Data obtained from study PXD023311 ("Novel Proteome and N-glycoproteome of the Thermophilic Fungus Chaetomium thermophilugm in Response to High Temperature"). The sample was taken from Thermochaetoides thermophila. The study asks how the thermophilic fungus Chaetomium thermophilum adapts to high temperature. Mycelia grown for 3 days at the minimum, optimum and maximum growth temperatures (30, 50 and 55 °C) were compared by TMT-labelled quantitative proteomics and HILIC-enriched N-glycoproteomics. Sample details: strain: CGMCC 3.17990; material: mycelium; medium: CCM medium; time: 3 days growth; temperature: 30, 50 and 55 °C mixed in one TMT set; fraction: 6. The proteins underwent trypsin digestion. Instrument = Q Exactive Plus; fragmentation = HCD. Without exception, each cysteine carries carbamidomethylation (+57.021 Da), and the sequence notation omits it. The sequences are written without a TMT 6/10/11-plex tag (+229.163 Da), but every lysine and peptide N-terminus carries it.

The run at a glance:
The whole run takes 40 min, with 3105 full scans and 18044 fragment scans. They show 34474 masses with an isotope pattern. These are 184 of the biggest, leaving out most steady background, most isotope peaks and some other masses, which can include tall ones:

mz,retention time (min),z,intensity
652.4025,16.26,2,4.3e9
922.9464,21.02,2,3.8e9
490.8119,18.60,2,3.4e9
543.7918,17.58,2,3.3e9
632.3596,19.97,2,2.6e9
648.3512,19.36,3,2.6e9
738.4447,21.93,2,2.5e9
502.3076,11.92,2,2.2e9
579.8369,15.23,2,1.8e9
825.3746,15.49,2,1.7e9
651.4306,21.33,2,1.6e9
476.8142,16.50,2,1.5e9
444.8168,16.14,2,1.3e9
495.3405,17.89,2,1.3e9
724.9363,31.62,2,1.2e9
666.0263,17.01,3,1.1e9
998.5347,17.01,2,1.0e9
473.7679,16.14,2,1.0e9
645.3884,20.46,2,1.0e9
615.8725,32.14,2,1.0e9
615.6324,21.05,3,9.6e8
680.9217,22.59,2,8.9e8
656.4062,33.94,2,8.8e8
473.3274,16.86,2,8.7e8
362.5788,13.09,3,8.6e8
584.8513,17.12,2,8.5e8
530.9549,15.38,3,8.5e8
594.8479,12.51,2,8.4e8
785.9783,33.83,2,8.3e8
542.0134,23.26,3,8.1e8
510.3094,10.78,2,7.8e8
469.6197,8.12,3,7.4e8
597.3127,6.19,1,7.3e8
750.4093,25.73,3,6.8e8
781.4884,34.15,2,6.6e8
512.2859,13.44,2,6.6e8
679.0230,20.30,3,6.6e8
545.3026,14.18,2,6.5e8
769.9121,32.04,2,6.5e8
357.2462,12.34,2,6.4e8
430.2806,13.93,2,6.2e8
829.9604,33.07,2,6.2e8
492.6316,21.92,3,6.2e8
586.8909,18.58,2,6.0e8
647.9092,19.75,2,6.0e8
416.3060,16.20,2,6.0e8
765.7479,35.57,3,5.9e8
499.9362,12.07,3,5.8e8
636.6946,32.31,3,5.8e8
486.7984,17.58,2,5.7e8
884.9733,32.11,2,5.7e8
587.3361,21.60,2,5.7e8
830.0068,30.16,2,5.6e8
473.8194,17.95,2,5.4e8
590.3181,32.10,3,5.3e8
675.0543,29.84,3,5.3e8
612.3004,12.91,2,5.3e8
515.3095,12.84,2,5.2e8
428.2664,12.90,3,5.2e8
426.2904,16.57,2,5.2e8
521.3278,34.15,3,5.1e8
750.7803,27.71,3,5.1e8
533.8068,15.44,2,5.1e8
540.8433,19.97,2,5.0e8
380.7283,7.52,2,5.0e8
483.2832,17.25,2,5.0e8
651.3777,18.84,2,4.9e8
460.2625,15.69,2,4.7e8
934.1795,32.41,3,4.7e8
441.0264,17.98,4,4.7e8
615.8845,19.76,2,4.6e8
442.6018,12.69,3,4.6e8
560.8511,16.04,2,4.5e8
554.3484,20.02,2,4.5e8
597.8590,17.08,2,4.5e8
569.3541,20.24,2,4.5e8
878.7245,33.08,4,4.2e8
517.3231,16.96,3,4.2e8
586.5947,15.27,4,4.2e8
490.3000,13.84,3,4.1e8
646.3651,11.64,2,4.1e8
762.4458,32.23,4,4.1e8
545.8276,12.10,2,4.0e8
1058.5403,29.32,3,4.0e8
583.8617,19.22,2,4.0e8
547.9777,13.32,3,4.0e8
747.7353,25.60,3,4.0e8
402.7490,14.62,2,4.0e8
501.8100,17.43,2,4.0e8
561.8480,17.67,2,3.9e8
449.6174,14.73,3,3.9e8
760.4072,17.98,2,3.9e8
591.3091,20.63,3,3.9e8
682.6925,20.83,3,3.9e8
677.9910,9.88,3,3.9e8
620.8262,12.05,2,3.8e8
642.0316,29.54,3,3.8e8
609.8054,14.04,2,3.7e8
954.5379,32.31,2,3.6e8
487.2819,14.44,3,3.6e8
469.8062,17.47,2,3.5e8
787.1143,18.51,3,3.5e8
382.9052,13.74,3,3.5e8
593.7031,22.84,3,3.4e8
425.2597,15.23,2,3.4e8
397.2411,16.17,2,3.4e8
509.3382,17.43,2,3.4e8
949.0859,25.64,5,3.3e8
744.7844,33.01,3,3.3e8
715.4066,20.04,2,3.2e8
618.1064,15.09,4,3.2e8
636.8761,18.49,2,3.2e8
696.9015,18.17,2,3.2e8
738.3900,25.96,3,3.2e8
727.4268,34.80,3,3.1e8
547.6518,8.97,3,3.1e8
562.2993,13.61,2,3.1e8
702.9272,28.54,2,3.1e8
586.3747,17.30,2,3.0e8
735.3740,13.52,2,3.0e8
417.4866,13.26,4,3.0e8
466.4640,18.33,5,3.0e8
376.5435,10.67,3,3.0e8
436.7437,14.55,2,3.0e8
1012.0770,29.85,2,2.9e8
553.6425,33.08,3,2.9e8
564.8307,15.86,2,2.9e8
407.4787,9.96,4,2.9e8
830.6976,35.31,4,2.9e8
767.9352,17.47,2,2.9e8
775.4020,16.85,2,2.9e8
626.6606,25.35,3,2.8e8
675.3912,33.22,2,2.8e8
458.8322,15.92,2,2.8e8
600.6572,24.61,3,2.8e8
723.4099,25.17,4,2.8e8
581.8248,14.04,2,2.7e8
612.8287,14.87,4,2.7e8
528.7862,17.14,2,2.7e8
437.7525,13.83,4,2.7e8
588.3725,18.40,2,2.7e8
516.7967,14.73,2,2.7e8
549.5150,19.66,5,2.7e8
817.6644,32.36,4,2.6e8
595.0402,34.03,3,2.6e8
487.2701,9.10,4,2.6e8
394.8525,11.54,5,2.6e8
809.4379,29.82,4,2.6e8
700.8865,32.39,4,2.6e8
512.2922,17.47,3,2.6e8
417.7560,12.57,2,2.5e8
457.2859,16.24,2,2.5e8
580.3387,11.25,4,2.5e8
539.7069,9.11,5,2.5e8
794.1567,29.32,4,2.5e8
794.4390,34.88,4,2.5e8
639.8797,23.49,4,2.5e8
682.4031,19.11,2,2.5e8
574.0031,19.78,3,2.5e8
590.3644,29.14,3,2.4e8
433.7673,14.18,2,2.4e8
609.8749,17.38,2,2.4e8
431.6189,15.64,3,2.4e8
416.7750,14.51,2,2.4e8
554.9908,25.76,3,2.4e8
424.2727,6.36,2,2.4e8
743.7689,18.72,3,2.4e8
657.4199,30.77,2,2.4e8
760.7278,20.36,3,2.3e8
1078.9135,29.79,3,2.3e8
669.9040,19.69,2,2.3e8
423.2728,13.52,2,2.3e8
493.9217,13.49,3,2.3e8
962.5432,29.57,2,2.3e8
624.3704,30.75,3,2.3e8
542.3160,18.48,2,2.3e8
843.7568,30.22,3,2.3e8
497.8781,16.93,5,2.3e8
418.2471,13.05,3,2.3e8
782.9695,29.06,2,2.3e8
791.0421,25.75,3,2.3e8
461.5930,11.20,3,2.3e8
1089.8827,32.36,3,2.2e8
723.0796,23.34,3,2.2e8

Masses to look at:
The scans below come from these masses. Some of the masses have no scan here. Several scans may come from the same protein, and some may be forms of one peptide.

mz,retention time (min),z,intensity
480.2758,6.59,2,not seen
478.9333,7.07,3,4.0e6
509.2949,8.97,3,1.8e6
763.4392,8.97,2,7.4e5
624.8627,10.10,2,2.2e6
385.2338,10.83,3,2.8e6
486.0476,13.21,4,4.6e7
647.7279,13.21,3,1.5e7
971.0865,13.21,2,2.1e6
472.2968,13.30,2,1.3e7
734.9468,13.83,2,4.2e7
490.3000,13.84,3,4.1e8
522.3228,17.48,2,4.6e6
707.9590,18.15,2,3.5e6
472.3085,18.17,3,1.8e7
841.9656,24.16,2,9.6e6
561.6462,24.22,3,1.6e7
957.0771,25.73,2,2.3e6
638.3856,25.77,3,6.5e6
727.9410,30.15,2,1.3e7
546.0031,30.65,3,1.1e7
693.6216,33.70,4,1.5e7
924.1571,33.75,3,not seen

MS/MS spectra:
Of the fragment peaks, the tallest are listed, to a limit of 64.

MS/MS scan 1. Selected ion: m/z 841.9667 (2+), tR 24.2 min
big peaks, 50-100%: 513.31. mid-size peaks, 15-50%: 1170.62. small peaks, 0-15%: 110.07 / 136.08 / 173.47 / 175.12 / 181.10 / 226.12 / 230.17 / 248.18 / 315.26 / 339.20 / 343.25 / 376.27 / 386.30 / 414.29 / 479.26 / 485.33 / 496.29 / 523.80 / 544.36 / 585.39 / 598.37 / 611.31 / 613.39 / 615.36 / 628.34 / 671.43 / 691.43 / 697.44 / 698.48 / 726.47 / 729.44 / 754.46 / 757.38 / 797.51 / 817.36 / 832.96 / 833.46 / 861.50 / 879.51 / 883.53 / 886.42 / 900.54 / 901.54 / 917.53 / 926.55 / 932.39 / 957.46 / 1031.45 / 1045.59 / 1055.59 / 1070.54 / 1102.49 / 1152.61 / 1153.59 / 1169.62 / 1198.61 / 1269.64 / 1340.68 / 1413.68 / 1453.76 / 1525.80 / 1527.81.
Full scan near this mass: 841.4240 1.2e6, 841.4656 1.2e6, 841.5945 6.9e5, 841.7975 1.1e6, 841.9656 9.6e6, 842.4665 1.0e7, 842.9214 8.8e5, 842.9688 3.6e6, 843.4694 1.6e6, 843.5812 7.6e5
Best match: LAAQLAEEDPQLR
ID confidence: very strong, 99%
Other candidates: n/a
Source protein: Coatomer subunit gamma (CTHT_0012100, G0S125, Chaetomium thermophilum)
Annotation: 175.12 y1 | 513.31 y4 | 628.34 y5 | 757.38 y6 | 886.42 y7 | 957.46 y8 | 1070.54 y9 | 1198.61 y10 | 1269.64 y11 | 1340.68 y12 | 343.25 b1 | 414.29 b2 | 485.33 b3 | 613.39 b4 | 726.47 b5 | 797.51 b6 | 926.55 b7 | 1055.59 b8 | 1170.62 b9 | 496.29 y4-NH3 | 611.31 y5-NH3 | 1152.61 b9-H2O | 1153.59 b9-NH3 | 315.26 a1 | 386.30 a2 | 585.39 a4 | 832.96 p-H2O(2+) | 833.46 p-NH3(2+) | 226.12 int PQ | 339.20 int PQL | 230.17 whole tag

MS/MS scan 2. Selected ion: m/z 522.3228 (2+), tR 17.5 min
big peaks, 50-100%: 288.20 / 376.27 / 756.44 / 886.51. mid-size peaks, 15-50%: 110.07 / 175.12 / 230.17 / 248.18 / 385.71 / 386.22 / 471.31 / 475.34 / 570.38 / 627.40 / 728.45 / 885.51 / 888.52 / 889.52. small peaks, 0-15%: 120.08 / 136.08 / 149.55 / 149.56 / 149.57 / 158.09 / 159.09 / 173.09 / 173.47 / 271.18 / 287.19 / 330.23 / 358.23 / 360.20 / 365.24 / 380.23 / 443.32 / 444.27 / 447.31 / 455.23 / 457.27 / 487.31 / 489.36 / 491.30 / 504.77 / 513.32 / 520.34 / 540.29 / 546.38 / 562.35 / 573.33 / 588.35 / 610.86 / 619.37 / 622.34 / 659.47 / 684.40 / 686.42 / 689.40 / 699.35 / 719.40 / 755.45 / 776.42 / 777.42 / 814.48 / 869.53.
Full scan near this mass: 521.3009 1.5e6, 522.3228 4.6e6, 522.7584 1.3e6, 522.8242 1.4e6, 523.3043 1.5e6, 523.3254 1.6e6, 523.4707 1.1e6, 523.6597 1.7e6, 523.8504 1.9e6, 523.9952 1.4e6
Best match: GAIVGELR
ID confidence: very strong, 99%
Other candidates: n/a
Source protein: DNA-directed RNA polymerase III subunit RPC6 (CTHT_0055360, G0SBZ7, Chaetomium thermophilum)
Annotation: 175.12 y1 | 288.20 y2 | 573.33 y5 | 686.42 y6 | 287.19 b1 | 358.23 b2 | 471.31 b3 | 570.38 b4 | 627.40 b5 | 756.44 b6 | 869.53 b7 | 158.09 y1-NH3 | 271.18 y2-NH3 | 330.23 a2 | 443.32 a3 | 728.45 a6 | 513.32 p-H2O(2+) | 230.17 whole tag
Probably co-isolated: SLGTTPGPMDK/3 at m/z 521.29, with 376.27 y1 | 487.31 b3 | 491.30 y2 | 588.35 b4 | 622.34 y3 | 689.40 b5 | 719.40 y4 | 776.42 y5

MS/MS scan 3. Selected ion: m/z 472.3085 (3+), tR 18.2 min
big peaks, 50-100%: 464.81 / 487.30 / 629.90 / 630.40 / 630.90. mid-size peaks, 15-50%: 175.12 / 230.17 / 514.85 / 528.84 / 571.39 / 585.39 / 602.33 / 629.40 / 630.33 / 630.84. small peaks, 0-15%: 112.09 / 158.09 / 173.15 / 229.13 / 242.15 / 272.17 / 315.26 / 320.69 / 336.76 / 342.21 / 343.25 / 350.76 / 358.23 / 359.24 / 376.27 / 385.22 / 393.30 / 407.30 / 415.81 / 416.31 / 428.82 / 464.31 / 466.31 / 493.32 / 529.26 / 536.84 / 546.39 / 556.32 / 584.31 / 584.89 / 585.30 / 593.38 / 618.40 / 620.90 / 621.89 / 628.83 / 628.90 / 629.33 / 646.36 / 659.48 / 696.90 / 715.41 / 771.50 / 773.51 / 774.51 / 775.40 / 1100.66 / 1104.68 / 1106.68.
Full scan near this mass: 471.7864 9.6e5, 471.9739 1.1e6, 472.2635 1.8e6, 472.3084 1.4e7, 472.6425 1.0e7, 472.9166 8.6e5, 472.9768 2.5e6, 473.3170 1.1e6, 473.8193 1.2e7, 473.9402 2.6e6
Best match: LKIN[Deamidated]GALAR
ID confidence: very strong, 99%
Other candidates: n/a
Source protein: 40S ribosomal protein S25 (CTHT_0015340, G0S1Y9, Chaetomium thermophilum)
Annotation: 175.12 y1 | 359.24 y3 | 487.30 y5 | 602.33 y6 | 715.41 y7 | 536.84 y8(2+) | 358.23 y8(3+) | 343.25 b1 | 350.76 b2(2+) | 407.30 b3(2+) | 464.81 b4(2+) | 493.32 b5(2+) | 528.84 b6(2+) | 585.39 b7(2+) | 620.90 b8(2+) | 158.09 y1-NH3 | 229.13 y2-NH3 | 342.21 y3-NH3 | 315.26 a1 | 466.31 p-H2O(3+) | 242.15 int GAL | 112.09 Imm-R-NH3 | 230.17 whole tag

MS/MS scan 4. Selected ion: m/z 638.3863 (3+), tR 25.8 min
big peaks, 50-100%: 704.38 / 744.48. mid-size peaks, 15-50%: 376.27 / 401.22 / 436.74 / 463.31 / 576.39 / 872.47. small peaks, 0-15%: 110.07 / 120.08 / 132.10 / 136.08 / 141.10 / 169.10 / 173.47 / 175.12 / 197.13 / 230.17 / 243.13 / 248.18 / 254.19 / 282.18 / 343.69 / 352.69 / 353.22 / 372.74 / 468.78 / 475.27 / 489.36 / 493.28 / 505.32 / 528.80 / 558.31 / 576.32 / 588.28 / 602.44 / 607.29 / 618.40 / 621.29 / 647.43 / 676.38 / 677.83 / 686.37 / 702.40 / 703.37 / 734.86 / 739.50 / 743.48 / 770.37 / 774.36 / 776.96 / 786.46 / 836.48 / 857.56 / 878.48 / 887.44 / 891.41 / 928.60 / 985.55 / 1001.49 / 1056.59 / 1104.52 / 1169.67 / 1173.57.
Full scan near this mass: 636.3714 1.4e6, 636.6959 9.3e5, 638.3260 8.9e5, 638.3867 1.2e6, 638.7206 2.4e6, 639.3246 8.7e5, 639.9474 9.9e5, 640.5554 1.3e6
Best match: ASSTQPAIALPALSK
ID confidence: very strong, 99%
Other candidates: n/a
Source protein: JmjC domain-containing protein (CTHT_0044410, G0S937, Chaetomium thermophilum)
Annotation: 376.27 y1 | 463.31 y2 | 576.39 y3 | 647.43 y4 | 744.48 y5 | 372.74 y5(2+) | 857.56 y6 | 928.60 y7 | 475.27 b3 | 576.32 b4 | 704.38 b5 | 872.47 b7 | 985.55 b8 | 1056.59 b9 | 1169.67 b10 | 558.31 b4-H2O | 686.37 b5-H2O | 676.38 a5 | 141.10 int PA-CO | 169.10 int PA | 282.18 int PAI | 353.22 int PAIA | 230.17 whole tag

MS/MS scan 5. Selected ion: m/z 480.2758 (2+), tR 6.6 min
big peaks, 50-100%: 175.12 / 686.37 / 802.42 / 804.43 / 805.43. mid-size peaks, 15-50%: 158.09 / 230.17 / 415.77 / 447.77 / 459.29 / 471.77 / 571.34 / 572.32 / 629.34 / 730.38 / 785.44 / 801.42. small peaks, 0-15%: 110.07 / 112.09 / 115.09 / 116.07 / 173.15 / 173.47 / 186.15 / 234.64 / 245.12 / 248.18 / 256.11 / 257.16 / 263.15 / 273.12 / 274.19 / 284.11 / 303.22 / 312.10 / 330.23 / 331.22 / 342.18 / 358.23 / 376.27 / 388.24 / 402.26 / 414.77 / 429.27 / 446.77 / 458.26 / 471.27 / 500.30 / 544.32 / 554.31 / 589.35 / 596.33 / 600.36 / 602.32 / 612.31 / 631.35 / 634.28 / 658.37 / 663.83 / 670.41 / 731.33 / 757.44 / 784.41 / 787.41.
Best match: TGPSNVR
ID confidence: weak, 50%
Other candidates: n/a
Source protein: Leucine rich repeat domain-containing protein (CTHT_0069340, G0SHA7, Chaetomium thermophilum), if the peptide is right
Annotation: 175.12 y1 | 274.19 y2 | 629.34 y6 | 331.22 b1 | 388.24 b2 | 572.32 b4 | 686.37 b5 | 785.44 b6 | 158.09 y1-NH3 | 257.16 y2-NH3 | 612.31 y6-NH3 | 554.31 b4-H2O | 303.22 a1 | 658.37 a5 | 757.44 a6 | 471.27 p-H2O(2+) | 112.09 Imm-R-NH3 | 230.17 whole tag

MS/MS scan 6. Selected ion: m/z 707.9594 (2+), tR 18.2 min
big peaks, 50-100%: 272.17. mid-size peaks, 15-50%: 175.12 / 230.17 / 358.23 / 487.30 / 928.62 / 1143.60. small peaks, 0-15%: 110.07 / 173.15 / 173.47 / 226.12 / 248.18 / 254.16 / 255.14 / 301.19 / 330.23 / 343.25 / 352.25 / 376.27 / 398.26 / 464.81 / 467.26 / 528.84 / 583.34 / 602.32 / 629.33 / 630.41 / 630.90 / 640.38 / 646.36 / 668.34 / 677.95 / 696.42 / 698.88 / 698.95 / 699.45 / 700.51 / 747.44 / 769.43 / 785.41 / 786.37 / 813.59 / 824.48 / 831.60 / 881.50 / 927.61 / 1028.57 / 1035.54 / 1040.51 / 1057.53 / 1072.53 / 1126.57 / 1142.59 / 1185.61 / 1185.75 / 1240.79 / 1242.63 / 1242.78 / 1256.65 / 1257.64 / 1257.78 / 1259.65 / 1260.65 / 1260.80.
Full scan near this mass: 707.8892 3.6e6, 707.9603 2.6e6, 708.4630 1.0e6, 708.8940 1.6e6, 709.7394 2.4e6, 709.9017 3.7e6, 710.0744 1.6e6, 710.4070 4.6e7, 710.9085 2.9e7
The same neutral mass as scan 3, in a different charge state and at about the same time. Shared peaks include that scan's b1, b4(2+), b6(2+), y1, y5 and y6.
Best match: LKIN[Deamidated]GALAR
ID confidence: very strong, 99%
Other candidates: n/a
Source protein: 40S ribosomal protein S25 (CTHT_0015340, G0S1Y9, Chaetomium thermophilum)
Annotation: 175.12 y1 | 487.30 y5 | 602.32 y6 | 343.25 b1 | 700.51 b2 | 813.59 b3 | 928.62 b4 | 464.81 b4(2+) | 528.84 b6(2+) | 1240.79 b8 | 698.95 p-H2O(2+) | 699.45 p-NH3(2+) | 230.17 whole tag

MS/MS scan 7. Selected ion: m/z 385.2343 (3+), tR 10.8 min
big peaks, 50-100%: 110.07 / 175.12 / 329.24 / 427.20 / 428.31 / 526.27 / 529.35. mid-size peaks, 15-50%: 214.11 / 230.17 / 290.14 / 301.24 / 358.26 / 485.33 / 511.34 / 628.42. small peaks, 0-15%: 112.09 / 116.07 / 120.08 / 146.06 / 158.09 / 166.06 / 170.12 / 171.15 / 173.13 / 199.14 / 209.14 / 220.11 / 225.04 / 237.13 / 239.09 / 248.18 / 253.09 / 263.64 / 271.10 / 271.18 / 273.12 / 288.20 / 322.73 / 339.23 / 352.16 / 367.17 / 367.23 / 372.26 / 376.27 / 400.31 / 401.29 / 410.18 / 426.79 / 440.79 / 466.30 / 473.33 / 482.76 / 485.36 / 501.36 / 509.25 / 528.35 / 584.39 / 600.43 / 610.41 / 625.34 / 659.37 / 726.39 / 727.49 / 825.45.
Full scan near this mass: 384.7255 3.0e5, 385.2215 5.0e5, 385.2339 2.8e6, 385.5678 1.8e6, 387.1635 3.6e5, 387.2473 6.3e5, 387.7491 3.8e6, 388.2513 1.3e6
Best match: VVTVVHDR
ID confidence: very strong, 99%
Other candidates: n/a
Source protein: SET domain-containing protein (CTHT_0052690, G0SDR2, Chaetomium thermophilum)
Annotation: 175.12 y1 | 290.14 y2 | 427.20 y3 | 214.11 y3(2+) | 526.27 y4 | 263.64 y4(2+) | 625.34 y5 | 726.39 y6 | 825.45 y7 | 329.24 b1 | 428.31 b2 | 529.35 b3 | 628.42 b4 | 727.49 b5 | 158.09 y1-NH3 | 273.12 y2-NH3 | 410.18 y3-NH3 | 509.25 y4-NH3 | 511.34 b3-H2O | 610.41 b4-H2O | 301.24 a1 | 400.31 a2 | 501.36 a3 | 600.43 a4 | 171.15 int VV-CO | 199.14 int VV | 209.14 int VH-CO | 237.13 int VH | 253.09 int HD | 352.16 int VHD | 110.07 Imm-H | 112.09 Imm-R-NH3 | 230.17 whole tag

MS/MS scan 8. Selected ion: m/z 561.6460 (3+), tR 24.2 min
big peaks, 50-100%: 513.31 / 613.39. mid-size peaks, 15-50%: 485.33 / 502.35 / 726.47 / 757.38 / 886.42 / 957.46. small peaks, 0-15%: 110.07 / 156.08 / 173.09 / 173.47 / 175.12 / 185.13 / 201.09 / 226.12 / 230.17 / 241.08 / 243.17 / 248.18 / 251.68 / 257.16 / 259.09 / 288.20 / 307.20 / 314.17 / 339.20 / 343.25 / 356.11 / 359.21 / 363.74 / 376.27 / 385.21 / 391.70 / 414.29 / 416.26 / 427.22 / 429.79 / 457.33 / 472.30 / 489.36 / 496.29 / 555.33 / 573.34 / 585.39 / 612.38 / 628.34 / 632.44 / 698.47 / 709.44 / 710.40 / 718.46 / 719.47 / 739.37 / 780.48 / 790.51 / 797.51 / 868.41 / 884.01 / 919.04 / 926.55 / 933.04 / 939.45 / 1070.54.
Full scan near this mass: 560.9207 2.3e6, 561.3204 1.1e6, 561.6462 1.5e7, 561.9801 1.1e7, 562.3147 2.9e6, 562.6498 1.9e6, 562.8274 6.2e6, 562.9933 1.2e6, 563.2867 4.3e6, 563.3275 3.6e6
Same neutral mass as scan 1, at another charge and at about the same time. Shared peaks include that scan's b7, y1, y4, y5, y6, y7, y8 and y9.
Best match: LAAQLAEEDPQLR
ID confidence: very strong, 99%
Other candidates: n/a
Source protein: Coatomer subunit gamma (CTHT_0012100, G0S125, Chaetomium thermophilum)
Annotation: 175.12 y1 | 288.20 y2 | 416.26 y3 | 513.31 y4 | 257.16 y4(2+) | 628.34 y5 | 757.38 y6 | 886.42 y7 | 957.46 y8 | 1070.54 y9 | 343.25 b1 | 414.29 b2 | 485.33 b3 | 613.39 b4 | 726.47 b5 | 797.51 b6 | 926.55 b7 | 496.29 y4-NH3 | 739.37 y6-H2O | 868.41 y7-H2O | 939.45 y8-H2O | 709.44 b5-NH3 | 780.48 b6-NH3 | 457.33 a3 | 585.39 a4 | 698.47 a5 | 173.09 int AE-CO | 185.13 int LA | 201.09 int AE | 226.12 int PQ | 241.08 int EE-H2O | 259.09 int EE | 314.17 int LAE | 339.20 int PQL | 230.17 whole tag

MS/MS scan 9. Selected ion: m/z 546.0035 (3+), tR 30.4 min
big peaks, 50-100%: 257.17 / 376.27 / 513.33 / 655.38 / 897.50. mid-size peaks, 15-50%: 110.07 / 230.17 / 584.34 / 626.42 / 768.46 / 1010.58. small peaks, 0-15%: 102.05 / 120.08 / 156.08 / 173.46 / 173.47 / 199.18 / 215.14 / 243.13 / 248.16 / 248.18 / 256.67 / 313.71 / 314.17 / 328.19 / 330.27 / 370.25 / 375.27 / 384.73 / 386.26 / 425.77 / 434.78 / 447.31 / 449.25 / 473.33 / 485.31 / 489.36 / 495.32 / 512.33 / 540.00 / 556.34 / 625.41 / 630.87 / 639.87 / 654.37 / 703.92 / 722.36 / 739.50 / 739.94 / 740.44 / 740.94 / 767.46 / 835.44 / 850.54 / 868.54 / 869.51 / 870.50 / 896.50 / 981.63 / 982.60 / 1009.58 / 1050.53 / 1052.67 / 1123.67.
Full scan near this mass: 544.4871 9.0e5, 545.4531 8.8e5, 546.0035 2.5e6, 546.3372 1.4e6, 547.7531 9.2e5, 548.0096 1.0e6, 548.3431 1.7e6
Best match: PWAAIELIHK
ID confidence: very strong, 99%
Other candidates: n/a
Source protein: NADH-ubiquinone oxidoreductase-like protein (CTHT_0026400, G0S6J1, Chaetomium thermophilum)
Annotation: 376.27 y1 | 513.33 y2 | 257.17 y2(2+) | 626.42 y3 | 313.71 y3(2+) | 739.50 y4 | 370.25 y4(2+) | 868.54 y5 | 434.78 y5(2+) | 981.63 y6 | 1052.67 y7 | 584.34 b3 | 655.38 b4 | 768.46 b5 | 897.50 b6 | 1010.58 b7 | 1123.67 b8 | 630.87 b9(2+) | 495.32 y2-H2O | 850.54 y5-H2O | 425.77 y5-H2O(2+) | 485.31 a2 | 556.34 a3 | 540.00 p-H2O(3+) | 215.14 int IE-CO | 243.13 int IE | 314.17 int AIE | 102.05 Imm-E | 110.07 Imm-H | 230.17 whole tag

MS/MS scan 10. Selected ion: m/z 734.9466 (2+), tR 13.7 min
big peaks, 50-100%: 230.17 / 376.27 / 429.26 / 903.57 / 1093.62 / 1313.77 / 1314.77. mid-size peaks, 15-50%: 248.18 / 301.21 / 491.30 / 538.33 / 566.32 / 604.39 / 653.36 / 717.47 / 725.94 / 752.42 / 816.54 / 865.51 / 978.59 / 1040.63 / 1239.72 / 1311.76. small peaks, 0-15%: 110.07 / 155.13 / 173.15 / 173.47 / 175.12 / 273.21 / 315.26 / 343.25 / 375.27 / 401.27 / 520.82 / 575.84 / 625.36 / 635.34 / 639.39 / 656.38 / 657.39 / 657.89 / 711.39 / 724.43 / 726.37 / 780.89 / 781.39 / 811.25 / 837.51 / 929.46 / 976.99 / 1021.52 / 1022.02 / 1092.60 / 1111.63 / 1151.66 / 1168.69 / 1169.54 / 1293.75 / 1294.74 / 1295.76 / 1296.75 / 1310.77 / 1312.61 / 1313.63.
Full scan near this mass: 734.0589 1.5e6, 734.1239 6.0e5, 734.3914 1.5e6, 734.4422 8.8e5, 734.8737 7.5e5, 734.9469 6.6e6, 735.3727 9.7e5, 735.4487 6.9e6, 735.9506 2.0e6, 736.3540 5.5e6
Best match: AQHSVILDK
ID confidence: very strong, 99%
Other candidates: n/a
Source protein: 40S ribosomal protein S25 (CTHT_0015340, G0S1Y9, Chaetomium thermophilum)
Annotation: 376.27 y1 | 491.30 y2 | 604.39 y3 | 717.47 y4 | 816.54 y5 | 903.57 y6 | 1040.63 y7 | 520.82 y7(2+) | 1168.69 y8 | 301.21 b1 | 429.26 b2 | 566.32 b3 | 653.36 b4 | 752.42 b5 | 865.51 b6 | 978.59 b7 | 1093.62 b8 | 1151.66 y8-NH3 | 575.84 y8-H2O(2+) | 635.34 b4-H2O | 273.21 a1 | 401.27 a2 | 538.33 a3 | 625.36 a4 | 724.43 a5 | 837.51 a6 | 725.94 p-H2O(2+) | 110.07 Imm-H | 230.17 whole tag

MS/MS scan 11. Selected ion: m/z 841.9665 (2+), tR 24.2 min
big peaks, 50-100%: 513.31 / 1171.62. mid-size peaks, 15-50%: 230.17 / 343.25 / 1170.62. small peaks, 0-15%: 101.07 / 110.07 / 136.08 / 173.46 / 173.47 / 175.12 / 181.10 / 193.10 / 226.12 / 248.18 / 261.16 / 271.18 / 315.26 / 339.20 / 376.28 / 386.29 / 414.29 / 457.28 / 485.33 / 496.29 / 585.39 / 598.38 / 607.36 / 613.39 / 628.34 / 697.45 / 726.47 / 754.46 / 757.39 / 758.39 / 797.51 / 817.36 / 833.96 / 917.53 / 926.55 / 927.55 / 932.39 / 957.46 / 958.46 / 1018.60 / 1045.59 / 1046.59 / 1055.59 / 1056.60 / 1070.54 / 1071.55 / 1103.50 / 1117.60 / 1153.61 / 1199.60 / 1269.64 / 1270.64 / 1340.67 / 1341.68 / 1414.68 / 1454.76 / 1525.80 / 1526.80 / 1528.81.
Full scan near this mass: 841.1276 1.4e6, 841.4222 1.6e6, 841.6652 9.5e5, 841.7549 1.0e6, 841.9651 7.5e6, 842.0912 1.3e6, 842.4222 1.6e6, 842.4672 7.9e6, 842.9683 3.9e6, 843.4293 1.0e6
Same precursor as scan 1 and at about the same time. Shared peaks include that scan's y1, y4, y5, y6, y8, y9, y11 and y12.
Best match: LAAQLAEEDPQLR
ID confidence: very strong, 99%
Other candidates: n/a
Source protein: Coatomer subunit gamma (CTHT_0012100, G0S125, Chaetomium thermophilum)
Annotation: 175.12 y1 | 513.31 y4 | 628.34 y5 | 757.39 y6 | 957.46 y8 | 1070.54 y9 | 1269.64 y11 | 1340.67 y12 | 343.25 b1 | 414.29 b2 | 485.33 b3 | 613.39 b4 | 726.47 b5 | 797.51 b6 | 926.55 b7 | 1055.59 b8 | 1170.62 b9 | 271.18 y2-NH3 | 496.29 y4-NH3 | 315.26 a1 | 386.29 a2 | 585.39 a4 | 226.12 int PQ | 339.20 int PQL | 101.07 Imm-Q | 230.17 whole tag

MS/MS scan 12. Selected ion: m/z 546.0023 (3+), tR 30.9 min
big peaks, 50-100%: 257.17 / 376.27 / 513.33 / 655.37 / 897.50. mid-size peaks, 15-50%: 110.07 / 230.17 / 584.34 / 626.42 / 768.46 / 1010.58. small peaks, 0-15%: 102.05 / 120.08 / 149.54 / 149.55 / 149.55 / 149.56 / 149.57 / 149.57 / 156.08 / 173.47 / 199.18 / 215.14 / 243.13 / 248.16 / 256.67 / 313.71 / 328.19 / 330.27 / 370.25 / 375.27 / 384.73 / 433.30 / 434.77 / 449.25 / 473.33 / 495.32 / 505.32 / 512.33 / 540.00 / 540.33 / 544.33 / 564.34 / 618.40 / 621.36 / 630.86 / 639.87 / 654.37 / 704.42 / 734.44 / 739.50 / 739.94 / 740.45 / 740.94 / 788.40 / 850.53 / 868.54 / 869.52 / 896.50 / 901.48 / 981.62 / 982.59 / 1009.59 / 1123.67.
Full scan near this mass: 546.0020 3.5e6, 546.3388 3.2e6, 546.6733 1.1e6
Same precursor as scan 9. Shared peaks include that scan's y2(2+), y3, y3(2+), y4, y4(2+), y5, y5(2+) and y6.
Best match: PWAAIELIHK
ID confidence: very strong, 99%
Other candidates: n/a
Source protein: NADH-ubiquinone oxidoreductase-like protein (CTHT_0026400, G0S6J1, Chaetomium thermophilum)
Annotation: 376.27 y1 | 513.33 y2 | 257.17 y2(2+) | 626.42 y3 | 313.71 y3(2+) | 739.50 y4 | 370.25 y4(2+) | 868.54 y5 | 434.77 y5(2+) | 981.62 y6 | 584.34 b3 | 655.37 b4 | 768.46 b5 | 897.50 b6 | 1010.58 b7 | 1123.67 b8 | 630.86 b9(2+) | 495.32 y2-H2O | 850.53 y5-H2O | 982.59 a7 | 540.00 p-H2O(3+) | 215.14 int IE-CO | 243.13 int IE | 102.05 Imm-E | 110.07 Imm-H | 230.17 whole tag | 540.33 p-H2O(3+) M+1

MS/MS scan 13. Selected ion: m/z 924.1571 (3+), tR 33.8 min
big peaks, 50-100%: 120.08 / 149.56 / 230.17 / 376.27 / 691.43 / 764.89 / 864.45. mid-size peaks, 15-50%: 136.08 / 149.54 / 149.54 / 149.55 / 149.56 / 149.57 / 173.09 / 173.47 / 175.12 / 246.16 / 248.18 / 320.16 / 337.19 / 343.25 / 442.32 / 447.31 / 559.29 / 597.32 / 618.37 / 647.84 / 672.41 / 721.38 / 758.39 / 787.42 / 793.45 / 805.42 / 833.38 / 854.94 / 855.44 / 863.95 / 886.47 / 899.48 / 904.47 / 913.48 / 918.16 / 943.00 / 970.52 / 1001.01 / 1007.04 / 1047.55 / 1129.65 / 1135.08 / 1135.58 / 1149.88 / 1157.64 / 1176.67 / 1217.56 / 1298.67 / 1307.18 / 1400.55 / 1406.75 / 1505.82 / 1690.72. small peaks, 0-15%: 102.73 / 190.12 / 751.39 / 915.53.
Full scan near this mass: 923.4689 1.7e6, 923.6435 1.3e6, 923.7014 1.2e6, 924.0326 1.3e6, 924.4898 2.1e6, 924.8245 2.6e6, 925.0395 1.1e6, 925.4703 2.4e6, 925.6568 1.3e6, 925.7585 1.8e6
Best match: DVDIVDSPDKIIEDFIAHDR
ID confidence: moderate, 70%
Other candidates: n/a
Source protein: Uncharacterized protein (CTHT_0063550, G0SEF4, Chaetomium thermophilum), if the peptide is right
Annotation: 175.12 y1 | 758.39 y6 | 793.45 y11(2+) | 899.48 y13(2+) | 943.00 y14(2+) | 559.29 b3 | 886.47 b6 | 1007.04 b14(2+) | 1298.67 b19(2+) | 918.16 p-H2O(3+) | 120.08 Imm-F | 230.17 whole tag

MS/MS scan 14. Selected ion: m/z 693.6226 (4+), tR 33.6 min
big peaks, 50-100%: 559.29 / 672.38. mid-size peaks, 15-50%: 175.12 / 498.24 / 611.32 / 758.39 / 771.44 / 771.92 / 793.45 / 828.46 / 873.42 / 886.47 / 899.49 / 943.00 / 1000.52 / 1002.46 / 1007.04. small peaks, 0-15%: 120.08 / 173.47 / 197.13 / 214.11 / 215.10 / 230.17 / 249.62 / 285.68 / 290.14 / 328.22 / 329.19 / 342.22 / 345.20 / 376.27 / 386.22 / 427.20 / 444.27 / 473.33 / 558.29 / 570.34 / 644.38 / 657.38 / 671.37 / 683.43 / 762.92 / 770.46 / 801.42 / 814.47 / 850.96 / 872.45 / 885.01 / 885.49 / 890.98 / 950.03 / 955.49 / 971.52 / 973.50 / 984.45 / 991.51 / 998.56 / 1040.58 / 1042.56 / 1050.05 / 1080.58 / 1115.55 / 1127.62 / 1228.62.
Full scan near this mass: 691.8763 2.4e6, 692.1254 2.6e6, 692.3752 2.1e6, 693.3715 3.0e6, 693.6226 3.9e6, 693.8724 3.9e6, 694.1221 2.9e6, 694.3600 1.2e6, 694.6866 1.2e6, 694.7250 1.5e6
Best match: DVDIVDSPDKIIEDFIAHDR selected as M+1
ID confidence: very strong, 99%
Other candidates: n/a
Source protein: Uncharacterized protein (CTHT_0063550, G0SEF4, Chaetomium thermophilum)
Annotation: 175.12 y1 | 290.14 y2 | 427.20 y3 | 214.11 y3(2+) | 498.24 y4 | 249.62 y4(2+) | 611.32 y5 | 758.39 y6 | 873.42 y7 | 1002.46 y8 | 1115.55 y9 | 1228.62 y10 | 793.45 y11(2+) | 850.96 y12(2+) | 899.49 y13(2+) | 943.00 y14(2+) | 1000.52 y15(2+) | 1050.05 y16(2+) | 345.20 b1 | 444.27 b2 | 559.29 b3 | 672.38 b4 | 771.44 b5 | 886.47 b6 | 973.50 b7 | 771.92 b10(2+) | 828.46 b11(2+) | 885.01 b12(2+) | 1007.04 b14(2+) | 1080.58 b15(2+) | 984.45 y8-H2O | 890.98 y13-NH3(2+) | 991.51 y15-H2O(2+) | 955.49 b7-H2O | 762.92 b10-H2O(2+) | 644.38 a4 | 215.10 int VD | 570.34 int PDK | 657.38 int SPDK | 683.43 int PDKI | 120.08 Imm-F | 230.17 whole tag

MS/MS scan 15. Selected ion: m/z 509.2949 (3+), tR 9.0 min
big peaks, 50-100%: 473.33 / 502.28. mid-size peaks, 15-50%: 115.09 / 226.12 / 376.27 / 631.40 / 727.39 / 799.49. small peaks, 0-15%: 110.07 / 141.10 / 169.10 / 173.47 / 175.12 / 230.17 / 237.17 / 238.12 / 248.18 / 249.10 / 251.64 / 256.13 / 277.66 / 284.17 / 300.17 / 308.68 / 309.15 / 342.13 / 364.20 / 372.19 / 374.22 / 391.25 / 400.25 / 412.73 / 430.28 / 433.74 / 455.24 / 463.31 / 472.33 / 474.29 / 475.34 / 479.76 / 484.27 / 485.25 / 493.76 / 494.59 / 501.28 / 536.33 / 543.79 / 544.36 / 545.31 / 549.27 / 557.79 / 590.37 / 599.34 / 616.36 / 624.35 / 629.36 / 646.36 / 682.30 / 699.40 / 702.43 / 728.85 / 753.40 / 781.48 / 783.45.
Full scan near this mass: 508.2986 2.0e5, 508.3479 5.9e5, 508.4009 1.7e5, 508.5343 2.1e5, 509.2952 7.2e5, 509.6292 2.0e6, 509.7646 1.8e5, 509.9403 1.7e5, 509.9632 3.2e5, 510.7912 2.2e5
Best match: GSQPQPASAPK
ID confidence: very strong, 99%
Other candidates: n/a
Source protein: DNA-directed RNA polymerase III subunit RPC6 (CTHT_0055360, G0SBZ7, Chaetomium thermophilum)
Annotation: 376.27 y1 | 473.33 y2 | 237.17 y2(2+) | 544.36 y3 | 631.40 y4 | 702.43 y5 | 799.49 y6 | 400.25 y6(2+) | 374.22 b2 | 502.28 b3 | 599.34 b4 | 727.39 b5 | 781.48 y6-H2O | 484.27 b3-H2O | 485.25 b3-NH3 | 474.29 a3 | 699.40 a5 | 141.10 int PA-CO | 169.10 int PA | 226.12 int QP | 238.12 int PAS-H2O | 256.13 int PAS | 230.17 whole tag
Probably co-isolated: EVSTQEGHALAR/3 at m/z 509.61, with 175.12 y1 | 430.28 y4 | 545.31 b3 | 624.35 y6 | 646.36 b4 | 753.40 y7

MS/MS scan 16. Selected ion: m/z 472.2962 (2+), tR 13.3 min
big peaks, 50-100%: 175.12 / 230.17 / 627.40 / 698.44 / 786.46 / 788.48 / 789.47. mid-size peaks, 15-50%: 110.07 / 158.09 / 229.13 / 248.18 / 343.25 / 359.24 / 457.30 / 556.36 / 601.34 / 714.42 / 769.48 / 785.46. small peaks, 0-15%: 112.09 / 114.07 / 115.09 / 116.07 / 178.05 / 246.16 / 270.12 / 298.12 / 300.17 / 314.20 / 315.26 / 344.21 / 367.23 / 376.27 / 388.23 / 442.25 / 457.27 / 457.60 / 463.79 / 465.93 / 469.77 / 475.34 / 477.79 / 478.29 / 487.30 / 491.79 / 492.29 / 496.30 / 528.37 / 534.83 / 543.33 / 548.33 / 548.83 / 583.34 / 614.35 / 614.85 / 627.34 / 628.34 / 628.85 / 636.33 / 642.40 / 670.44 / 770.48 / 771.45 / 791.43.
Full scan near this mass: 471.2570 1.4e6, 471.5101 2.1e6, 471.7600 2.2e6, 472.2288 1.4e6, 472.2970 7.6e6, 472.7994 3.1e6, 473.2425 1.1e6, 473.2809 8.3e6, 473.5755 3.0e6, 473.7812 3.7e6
Best match: LNVAAAR
ID confidence: moderate, 80%
Other candidates: n/a
Annotation: 175.12 y1 | 246.16 y2 | 388.23 y4 | 487.30 y5 | 601.34 y6 | 343.25 b1 | 457.30 b2 | 556.36 b3 | 627.40 b4 | 698.44 b5 | 769.48 b6 | 158.09 y1-NH3 | 229.13 y2-NH3 | 300.17 y3-NH3 | 315.26 a1 | 528.37 a3 | 670.44 a5 | 463.79 p-NH3(2+) | 112.09 Imm-R-NH3 | 230.17 whole tag

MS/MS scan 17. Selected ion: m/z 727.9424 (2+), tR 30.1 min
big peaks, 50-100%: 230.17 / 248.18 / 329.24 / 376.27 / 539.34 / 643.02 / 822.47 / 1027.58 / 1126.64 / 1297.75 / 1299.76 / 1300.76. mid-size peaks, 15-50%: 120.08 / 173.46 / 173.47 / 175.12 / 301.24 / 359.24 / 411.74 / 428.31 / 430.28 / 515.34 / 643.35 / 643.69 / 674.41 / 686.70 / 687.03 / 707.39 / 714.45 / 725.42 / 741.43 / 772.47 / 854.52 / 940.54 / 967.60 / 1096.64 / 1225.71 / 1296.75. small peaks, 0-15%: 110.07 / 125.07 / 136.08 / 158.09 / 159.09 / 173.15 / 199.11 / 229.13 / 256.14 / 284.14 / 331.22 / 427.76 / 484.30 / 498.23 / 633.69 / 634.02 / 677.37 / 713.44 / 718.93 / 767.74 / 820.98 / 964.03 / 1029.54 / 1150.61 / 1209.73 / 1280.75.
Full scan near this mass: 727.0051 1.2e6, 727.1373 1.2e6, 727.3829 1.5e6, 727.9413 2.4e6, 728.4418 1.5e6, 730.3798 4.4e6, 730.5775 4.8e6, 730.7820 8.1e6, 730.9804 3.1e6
Best match: VVSPELLELAR
ID confidence: very strong, 99%
Other candidates: n/a
Source protein: RNA 3'-terminal phosphate cyclase-like protein (CTHT_0009390, G0S0B1, Chaetomium thermophilum)
Annotation: 175.12 y1 | 359.24 y3 | 714.45 y6 | 940.54 y8 | 1027.58 y9 | 1126.64 y10 | 329.24 b1 | 428.31 b2 | 515.34 b3 | 741.43 b5 | 854.52 b6 | 967.60 b7 | 1096.64 b8 | 1209.73 b9 | 158.09 y1-NH3 | 229.13 y2-NH3 | 301.24 a1 | 713.44 a5 | 718.93 p-H2O(2+) | 230.17 whole tag

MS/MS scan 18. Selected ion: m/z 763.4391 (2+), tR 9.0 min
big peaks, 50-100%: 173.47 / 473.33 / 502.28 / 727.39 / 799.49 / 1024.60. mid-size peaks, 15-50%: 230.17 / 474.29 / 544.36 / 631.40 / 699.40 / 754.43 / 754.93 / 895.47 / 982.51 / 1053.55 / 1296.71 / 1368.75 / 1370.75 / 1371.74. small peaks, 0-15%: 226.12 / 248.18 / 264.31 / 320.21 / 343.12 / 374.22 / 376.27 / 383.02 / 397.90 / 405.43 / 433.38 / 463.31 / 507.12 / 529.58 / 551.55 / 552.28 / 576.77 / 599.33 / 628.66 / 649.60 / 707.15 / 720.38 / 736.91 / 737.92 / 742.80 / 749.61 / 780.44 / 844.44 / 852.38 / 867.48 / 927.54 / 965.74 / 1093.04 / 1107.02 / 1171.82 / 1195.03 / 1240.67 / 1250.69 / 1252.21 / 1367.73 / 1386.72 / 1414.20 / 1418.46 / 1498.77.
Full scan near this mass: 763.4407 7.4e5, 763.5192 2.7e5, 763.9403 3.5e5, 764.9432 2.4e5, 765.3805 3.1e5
Same neutral mass as scan 15, at another charge and at about the same time. Recurring here: scan 15's b3, b4, b5, y1, y2, y3, y4 and y6.
Best match: GSQPQPASAPK
ID confidence: very strong, 99%
Other candidates: n/a
Source protein: DNA-directed RNA polymerase III subunit RPC6 (CTHT_0055360, G0SBZ7, Chaetomium thermophilum)
Annotation: 376.27 y1 | 473.33 y2 | 544.36 y3 | 631.40 y4 | 799.49 y6 | 927.54 y7 | 1024.60 y8 | 374.22 b2 | 502.28 b3 | 599.33 b4 | 727.39 b5 | 895.47 b7 | 982.51 b8 | 1053.55 b9 | 474.29 a3 | 754.43 p-H2O(2+) | 754.93 p-NH3(2+) | 226.12 int QP | 552.28 int PQPASA | 230.17 whole tag

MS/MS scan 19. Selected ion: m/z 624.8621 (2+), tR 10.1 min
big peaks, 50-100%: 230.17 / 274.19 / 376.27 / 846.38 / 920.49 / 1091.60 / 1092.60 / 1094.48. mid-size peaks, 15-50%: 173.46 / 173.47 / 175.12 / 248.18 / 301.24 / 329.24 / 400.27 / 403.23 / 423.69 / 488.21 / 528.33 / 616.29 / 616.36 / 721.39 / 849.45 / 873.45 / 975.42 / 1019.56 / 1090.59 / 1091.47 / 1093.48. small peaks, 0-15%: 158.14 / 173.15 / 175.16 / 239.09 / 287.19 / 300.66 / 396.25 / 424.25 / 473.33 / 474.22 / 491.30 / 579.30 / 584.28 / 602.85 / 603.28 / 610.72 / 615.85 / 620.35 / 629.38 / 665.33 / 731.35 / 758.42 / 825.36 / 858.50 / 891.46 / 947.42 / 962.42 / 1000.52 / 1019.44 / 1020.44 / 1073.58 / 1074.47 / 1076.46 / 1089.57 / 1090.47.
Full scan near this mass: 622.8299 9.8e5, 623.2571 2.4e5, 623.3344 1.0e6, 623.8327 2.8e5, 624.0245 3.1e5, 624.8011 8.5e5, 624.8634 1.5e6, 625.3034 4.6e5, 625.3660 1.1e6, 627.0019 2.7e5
Best match: VAQTEDK
ID confidence: very strong, 99%
Other candidates: n/a
Source protein: SET domain-containing protein (CTHT_0052690, G0SDR2, Chaetomium thermophilum)
Annotation: 376.27 y1 | 491.30 y2 | 620.35 y3 | 721.39 y4 | 849.45 y5 | 920.49 y6 | 329.24 b1 | 400.27 b2 | 528.33 b3 | 629.38 b4 | 758.42 b5 | 873.45 b6 | 301.24 a1 | 615.85 p-H2O(2+) | 616.36 p-NH3(2+) | 230.17 whole tag

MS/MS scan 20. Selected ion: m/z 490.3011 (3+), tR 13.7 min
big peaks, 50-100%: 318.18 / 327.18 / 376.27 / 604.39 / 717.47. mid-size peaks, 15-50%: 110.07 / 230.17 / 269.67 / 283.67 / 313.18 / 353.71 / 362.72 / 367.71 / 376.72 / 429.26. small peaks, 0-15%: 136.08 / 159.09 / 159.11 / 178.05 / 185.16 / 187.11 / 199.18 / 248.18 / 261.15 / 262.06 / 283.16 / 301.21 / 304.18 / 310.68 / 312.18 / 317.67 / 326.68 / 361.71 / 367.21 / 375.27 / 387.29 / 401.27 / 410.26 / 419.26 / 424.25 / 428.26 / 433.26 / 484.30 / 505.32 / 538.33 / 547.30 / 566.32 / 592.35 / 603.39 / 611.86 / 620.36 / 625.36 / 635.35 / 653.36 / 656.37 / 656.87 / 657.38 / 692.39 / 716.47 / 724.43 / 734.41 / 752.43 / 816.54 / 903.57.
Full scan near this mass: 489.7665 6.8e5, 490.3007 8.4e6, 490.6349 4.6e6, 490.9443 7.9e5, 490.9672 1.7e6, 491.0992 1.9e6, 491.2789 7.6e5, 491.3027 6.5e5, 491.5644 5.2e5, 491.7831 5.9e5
Same neutral mass as scan 10, at another charge and at about the same time. Shared peaks include scan 10's b3, b4, b5, y1, y3, y4, y5 and y6.
Best match: AQHSVILDK
ID confidence: very strong, 99%
Other candidates: n/a
Source protein: 40S ribosomal protein S25 (CTHT_0015340, G0S1Y9, Chaetomium thermophilum)
Annotation: 376.27 y1 | 604.39 y3 | 717.47 y4 | 816.54 y5 | 903.57 y6 | 301.21 b1 | 429.26 b2 | 566.32 b3 | 283.67 b3(2+) | 653.36 b4 | 327.18 b4(2+) | 752.43 b5 | 376.72 b5(2+) | 433.26 b6(2+) | 635.35 b4-H2O | 318.18 b4-H2O(2+) | 734.41 b5-H2O | 367.71 b5-H2O(2+) | 424.25 b6-H2O(2+) | 401.27 a2 | 538.33 a3 | 625.36 a4 | 724.43 a5 | 484.30 p-H2O(3+) | 159.11 int SV-CO | 187.11 int SV | 110.07 Imm-H | 230.17 whole tag

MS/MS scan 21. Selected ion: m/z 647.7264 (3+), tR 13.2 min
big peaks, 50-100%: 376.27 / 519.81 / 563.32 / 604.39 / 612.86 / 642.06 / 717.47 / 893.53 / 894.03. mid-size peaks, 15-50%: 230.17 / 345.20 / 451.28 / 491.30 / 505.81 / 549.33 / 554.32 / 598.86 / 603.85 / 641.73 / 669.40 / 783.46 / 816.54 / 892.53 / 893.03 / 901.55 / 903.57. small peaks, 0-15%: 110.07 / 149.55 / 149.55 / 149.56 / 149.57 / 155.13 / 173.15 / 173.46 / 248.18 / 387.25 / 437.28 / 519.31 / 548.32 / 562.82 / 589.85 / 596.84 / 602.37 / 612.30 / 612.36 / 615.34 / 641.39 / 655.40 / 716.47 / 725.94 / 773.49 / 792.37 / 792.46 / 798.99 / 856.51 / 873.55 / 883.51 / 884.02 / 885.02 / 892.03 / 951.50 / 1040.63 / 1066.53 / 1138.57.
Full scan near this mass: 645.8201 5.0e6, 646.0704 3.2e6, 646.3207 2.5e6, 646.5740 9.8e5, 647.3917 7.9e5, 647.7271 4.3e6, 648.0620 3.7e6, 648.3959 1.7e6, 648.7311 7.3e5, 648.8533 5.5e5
Compared with scan 20, the neutral mass is about 472.28 Da heavier. The peaks in common include that scan's y1, y3, y4, y5 and y6. Shifted by that mass, divided by the ion's charge: scan 20's b1 to 773.49 (b3 here), b2 to 901.55 (b4 here), b3(2+) to 519.81 (b5(2+) here), b4(2+) to 563.32 (b6(2+) here), b5(2+) to 612.86 (b7(2+) here).
Best match: DKAQHSVILDK
ID confidence: very strong, 99%
Other candidates: n/a
Source protein: 40S ribosomal protein S25 (CTHT_0015340, G0S1Y9, Chaetomium thermophilum)
Annotation: 376.27 y1 | 491.30 y2 | 604.39 y3 | 717.47 y4 | 816.54 y5 | 903.57 y6 | 1040.63 y7 | 798.99 y10(2+) | 345.20 b1 | 773.49 b3 | 387.25 b3(2+) | 901.55 b4 | 451.28 b4(2+) | 519.81 b5(2+) | 563.32 b6(2+) | 612.86 b7(2+) | 669.40 b8(2+) | 725.94 b9(2+) | 783.46 b10(2+) | 554.32 b6-H2O(2+) | 603.85 b7-H2O(2+) | 873.55 a4 | 641.73 p-H2O(3+) | 642.06 p-NH3(3+) | 110.07 Imm-H | 230.17 whole tag

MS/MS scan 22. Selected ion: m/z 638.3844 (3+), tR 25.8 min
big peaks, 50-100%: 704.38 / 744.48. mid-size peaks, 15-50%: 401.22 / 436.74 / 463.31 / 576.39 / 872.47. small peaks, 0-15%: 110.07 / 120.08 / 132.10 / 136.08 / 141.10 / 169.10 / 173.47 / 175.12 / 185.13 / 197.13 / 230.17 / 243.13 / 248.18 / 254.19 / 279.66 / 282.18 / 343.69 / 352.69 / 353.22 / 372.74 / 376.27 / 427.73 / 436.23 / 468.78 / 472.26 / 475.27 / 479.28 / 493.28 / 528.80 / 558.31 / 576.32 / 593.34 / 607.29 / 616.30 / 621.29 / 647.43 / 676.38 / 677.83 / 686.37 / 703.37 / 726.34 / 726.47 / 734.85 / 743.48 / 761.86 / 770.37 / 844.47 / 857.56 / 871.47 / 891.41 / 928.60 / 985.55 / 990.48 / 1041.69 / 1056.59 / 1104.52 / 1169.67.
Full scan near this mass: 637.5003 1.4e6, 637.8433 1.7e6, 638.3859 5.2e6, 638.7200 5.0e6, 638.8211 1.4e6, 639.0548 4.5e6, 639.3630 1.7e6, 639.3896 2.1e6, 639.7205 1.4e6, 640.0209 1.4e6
The same precursor as scan 4 and at about the same time. Recurring here: scan 4's y1, y2, y3, y4, y5, y5(2+), y6 and y7.
Best match: ASSTQPAIALPALSK
ID confidence: very strong, 99%
Other candidates: n/a
Source protein: JmjC domain-containing protein (CTHT_0044410, G0S937, Chaetomium thermophilum)
Annotation: 376.27 y1 | 463.31 y2 | 576.39 y3 | 647.43 y4 | 744.48 y5 | 372.74 y5(2+) | 857.56 y6 | 928.60 y7 | 1041.69 y8 | 475.27 b3 | 576.32 b4 | 704.38 b5 | 872.47 b7 | 985.55 b8 | 1056.59 b9 | 1169.67 b10 | 726.47 y5-H2O | 558.31 b4-H2O | 686.37 b5-H2O | 676.38 a5 | 844.47 a7 | 141.10 int PA-CO | 169.10 int PA | 185.13 int AI | 282.18 int PAI | 353.22 int PAIA | 230.17 whole tag

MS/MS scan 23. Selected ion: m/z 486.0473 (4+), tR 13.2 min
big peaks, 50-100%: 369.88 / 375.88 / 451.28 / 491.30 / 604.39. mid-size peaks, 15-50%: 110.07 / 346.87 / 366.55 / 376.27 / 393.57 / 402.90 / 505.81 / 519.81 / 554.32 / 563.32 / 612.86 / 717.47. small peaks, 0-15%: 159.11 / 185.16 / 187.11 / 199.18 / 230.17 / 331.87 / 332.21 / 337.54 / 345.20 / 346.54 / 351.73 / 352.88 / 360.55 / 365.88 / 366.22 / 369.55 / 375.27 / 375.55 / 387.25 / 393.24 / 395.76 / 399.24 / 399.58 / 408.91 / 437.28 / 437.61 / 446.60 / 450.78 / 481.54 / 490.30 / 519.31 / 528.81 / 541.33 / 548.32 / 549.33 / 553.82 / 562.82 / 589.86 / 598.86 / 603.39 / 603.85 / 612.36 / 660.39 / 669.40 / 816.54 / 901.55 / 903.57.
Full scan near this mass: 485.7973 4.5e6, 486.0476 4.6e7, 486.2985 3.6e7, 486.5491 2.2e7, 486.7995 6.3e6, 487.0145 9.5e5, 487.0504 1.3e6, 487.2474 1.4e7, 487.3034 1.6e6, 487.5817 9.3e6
The same neutral mass as scan 21, in a different charge state and at about the same time. Shared peaks include scan 21's b7(2+), b8(2+), y1, y2, y3, y4, y5 and y6.
Best match: DKAQHSVILDK
ID confidence: very strong, 99%
Other candidates: n/a
Source protein: 40S ribosomal protein S25 (CTHT_0015340, G0S1Y9, Chaetomium thermophilum)
Annotation: 376.27 y1 | 491.30 y2 | 604.39 y3 | 717.47 y4 | 816.54 y5 | 903.57 y6 | 345.20 b1 | 351.73 b2(2+) | 387.25 b3(2+) | 901.55 b4 | 451.28 b4(2+) | 519.81 b5(2+) | 346.87 b5(3+) | 563.32 b6(2+) | 375.88 b6(3+) | 612.86 b7(2+) | 408.91 b7(3+) | 669.40 b8(2+) | 446.60 b8(3+) | 554.32 b6-H2O(2+) | 603.85 b7-H2O(2+) | 660.39 b8-H2O(2+) | 481.54 p-H2O(4+) | 159.11 int SV-CO | 187.11 int SV | 110.07 Imm-H | 230.17 whole tag

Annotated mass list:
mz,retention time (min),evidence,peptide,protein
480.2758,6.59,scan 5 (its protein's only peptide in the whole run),TGPSNVR (uncertain),"Leucine rich repeat domain-containing protein (G0SHA7), if the peptide is right (rests on one peptide)"
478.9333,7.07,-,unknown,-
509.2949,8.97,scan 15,GSQPQPASAPK,DNA-directed RNA polymerase III subunit RPC6 (G0SBZ7)
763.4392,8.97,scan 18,GSQPQPASAPK,DNA-directed RNA polymerase III subunit RPC6 (G0SBZ7)
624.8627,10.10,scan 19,VAQTEDK,SET domain-containing protein (G0SDR2)
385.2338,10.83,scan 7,VVTVVHDR,SET domain-containing protein (G0SDR2)
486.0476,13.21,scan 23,DKAQHSVILDK,40S ribosomal protein S25 (G0S1Y9)
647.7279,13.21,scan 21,DKAQHSVILDK,40S ribosomal protein S25 (G0S1Y9)
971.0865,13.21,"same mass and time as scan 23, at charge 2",DKAQHSVILDK,40S ribosomal protein S25 (G0S1Y9)
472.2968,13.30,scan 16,LNVAAAR (uncertain),-
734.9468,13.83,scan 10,AQHSVILDK,40S ribosomal protein S25 (G0S1Y9)
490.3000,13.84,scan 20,AQHSVILDK,40S ribosomal protein S25 (G0S1Y9)
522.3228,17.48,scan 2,GAIVGELR,DNA-directed RNA polymerase III subunit RPC6 (G0SBZ7)
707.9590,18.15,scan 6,LKIN[Deamidated]GALAR,40S ribosomal protein S25 (G0S1Y9)
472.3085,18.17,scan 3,LKIN[Deamidated]GALAR,40S ribosomal protein S25 (G0S1Y9)
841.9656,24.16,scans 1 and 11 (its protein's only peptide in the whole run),LAAQLAEEDPQLR,Coatomer subunit gamma (G0S125) (rests on one peptide)
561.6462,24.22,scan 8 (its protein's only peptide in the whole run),LAAQLAEEDPQLR,Coatomer subunit gamma (G0S125) (rests on one peptide)
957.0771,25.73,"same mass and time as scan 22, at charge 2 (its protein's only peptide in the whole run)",ASSTQPAIALPALSK,JmjC domain-containing protein (G0S937) (rests on one peptide)
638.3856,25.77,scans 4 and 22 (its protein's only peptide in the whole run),ASSTQPAIALPALSK,JmjC domain-containing protein (G0S937) (rests on one peptide)
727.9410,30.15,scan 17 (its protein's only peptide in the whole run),VVSPELLELAR,RNA 3'-terminal phosphate cyclase-like protein (G0S0B1) (rests on one peptide)
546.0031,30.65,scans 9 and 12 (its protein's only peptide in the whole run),PWAAIELIHK,NADH-ubiquinone oxidoreductase-like protein (G0S6J1) (rests on one peptide)
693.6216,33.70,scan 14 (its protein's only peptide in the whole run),DVDIVDSPDKIIEDFIAHDR selected as M+1,Uncharacterized protein (G0SEF4) (rests on one peptide)
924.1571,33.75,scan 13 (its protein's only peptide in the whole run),DVDIVDSPDKIIEDFIAHDR (uncertain),"Uncharacterized protein (G0SEF4), if the peptide is right (rests on one peptide)"

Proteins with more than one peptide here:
- Scans 2, 15 and 18: 2 peptides of DNA-directed RNA polymerase III subunit RPC6 (CTHT_0055360, G0SBZ7, Chaetomium thermophilum). These scans cover residues 201-211 and 213-220 of its 400 residues.
- Scans 3, 6, 10, 20, 21 and 23: 3 peptides of 40S ribosomal protein S25 (CTHT_0015340, G0S1Y9, Chaetomium thermophilum). These scans cover residues 23-33 and 58-66 of its 99 residues.
- Scans 7 and 19: 2 peptides of SET domain-containing protein (CTHT_0052690, G0SDR2, Chaetomium thermophilum). These scans cover residues 27-33 and 411-418 of its 505 residues.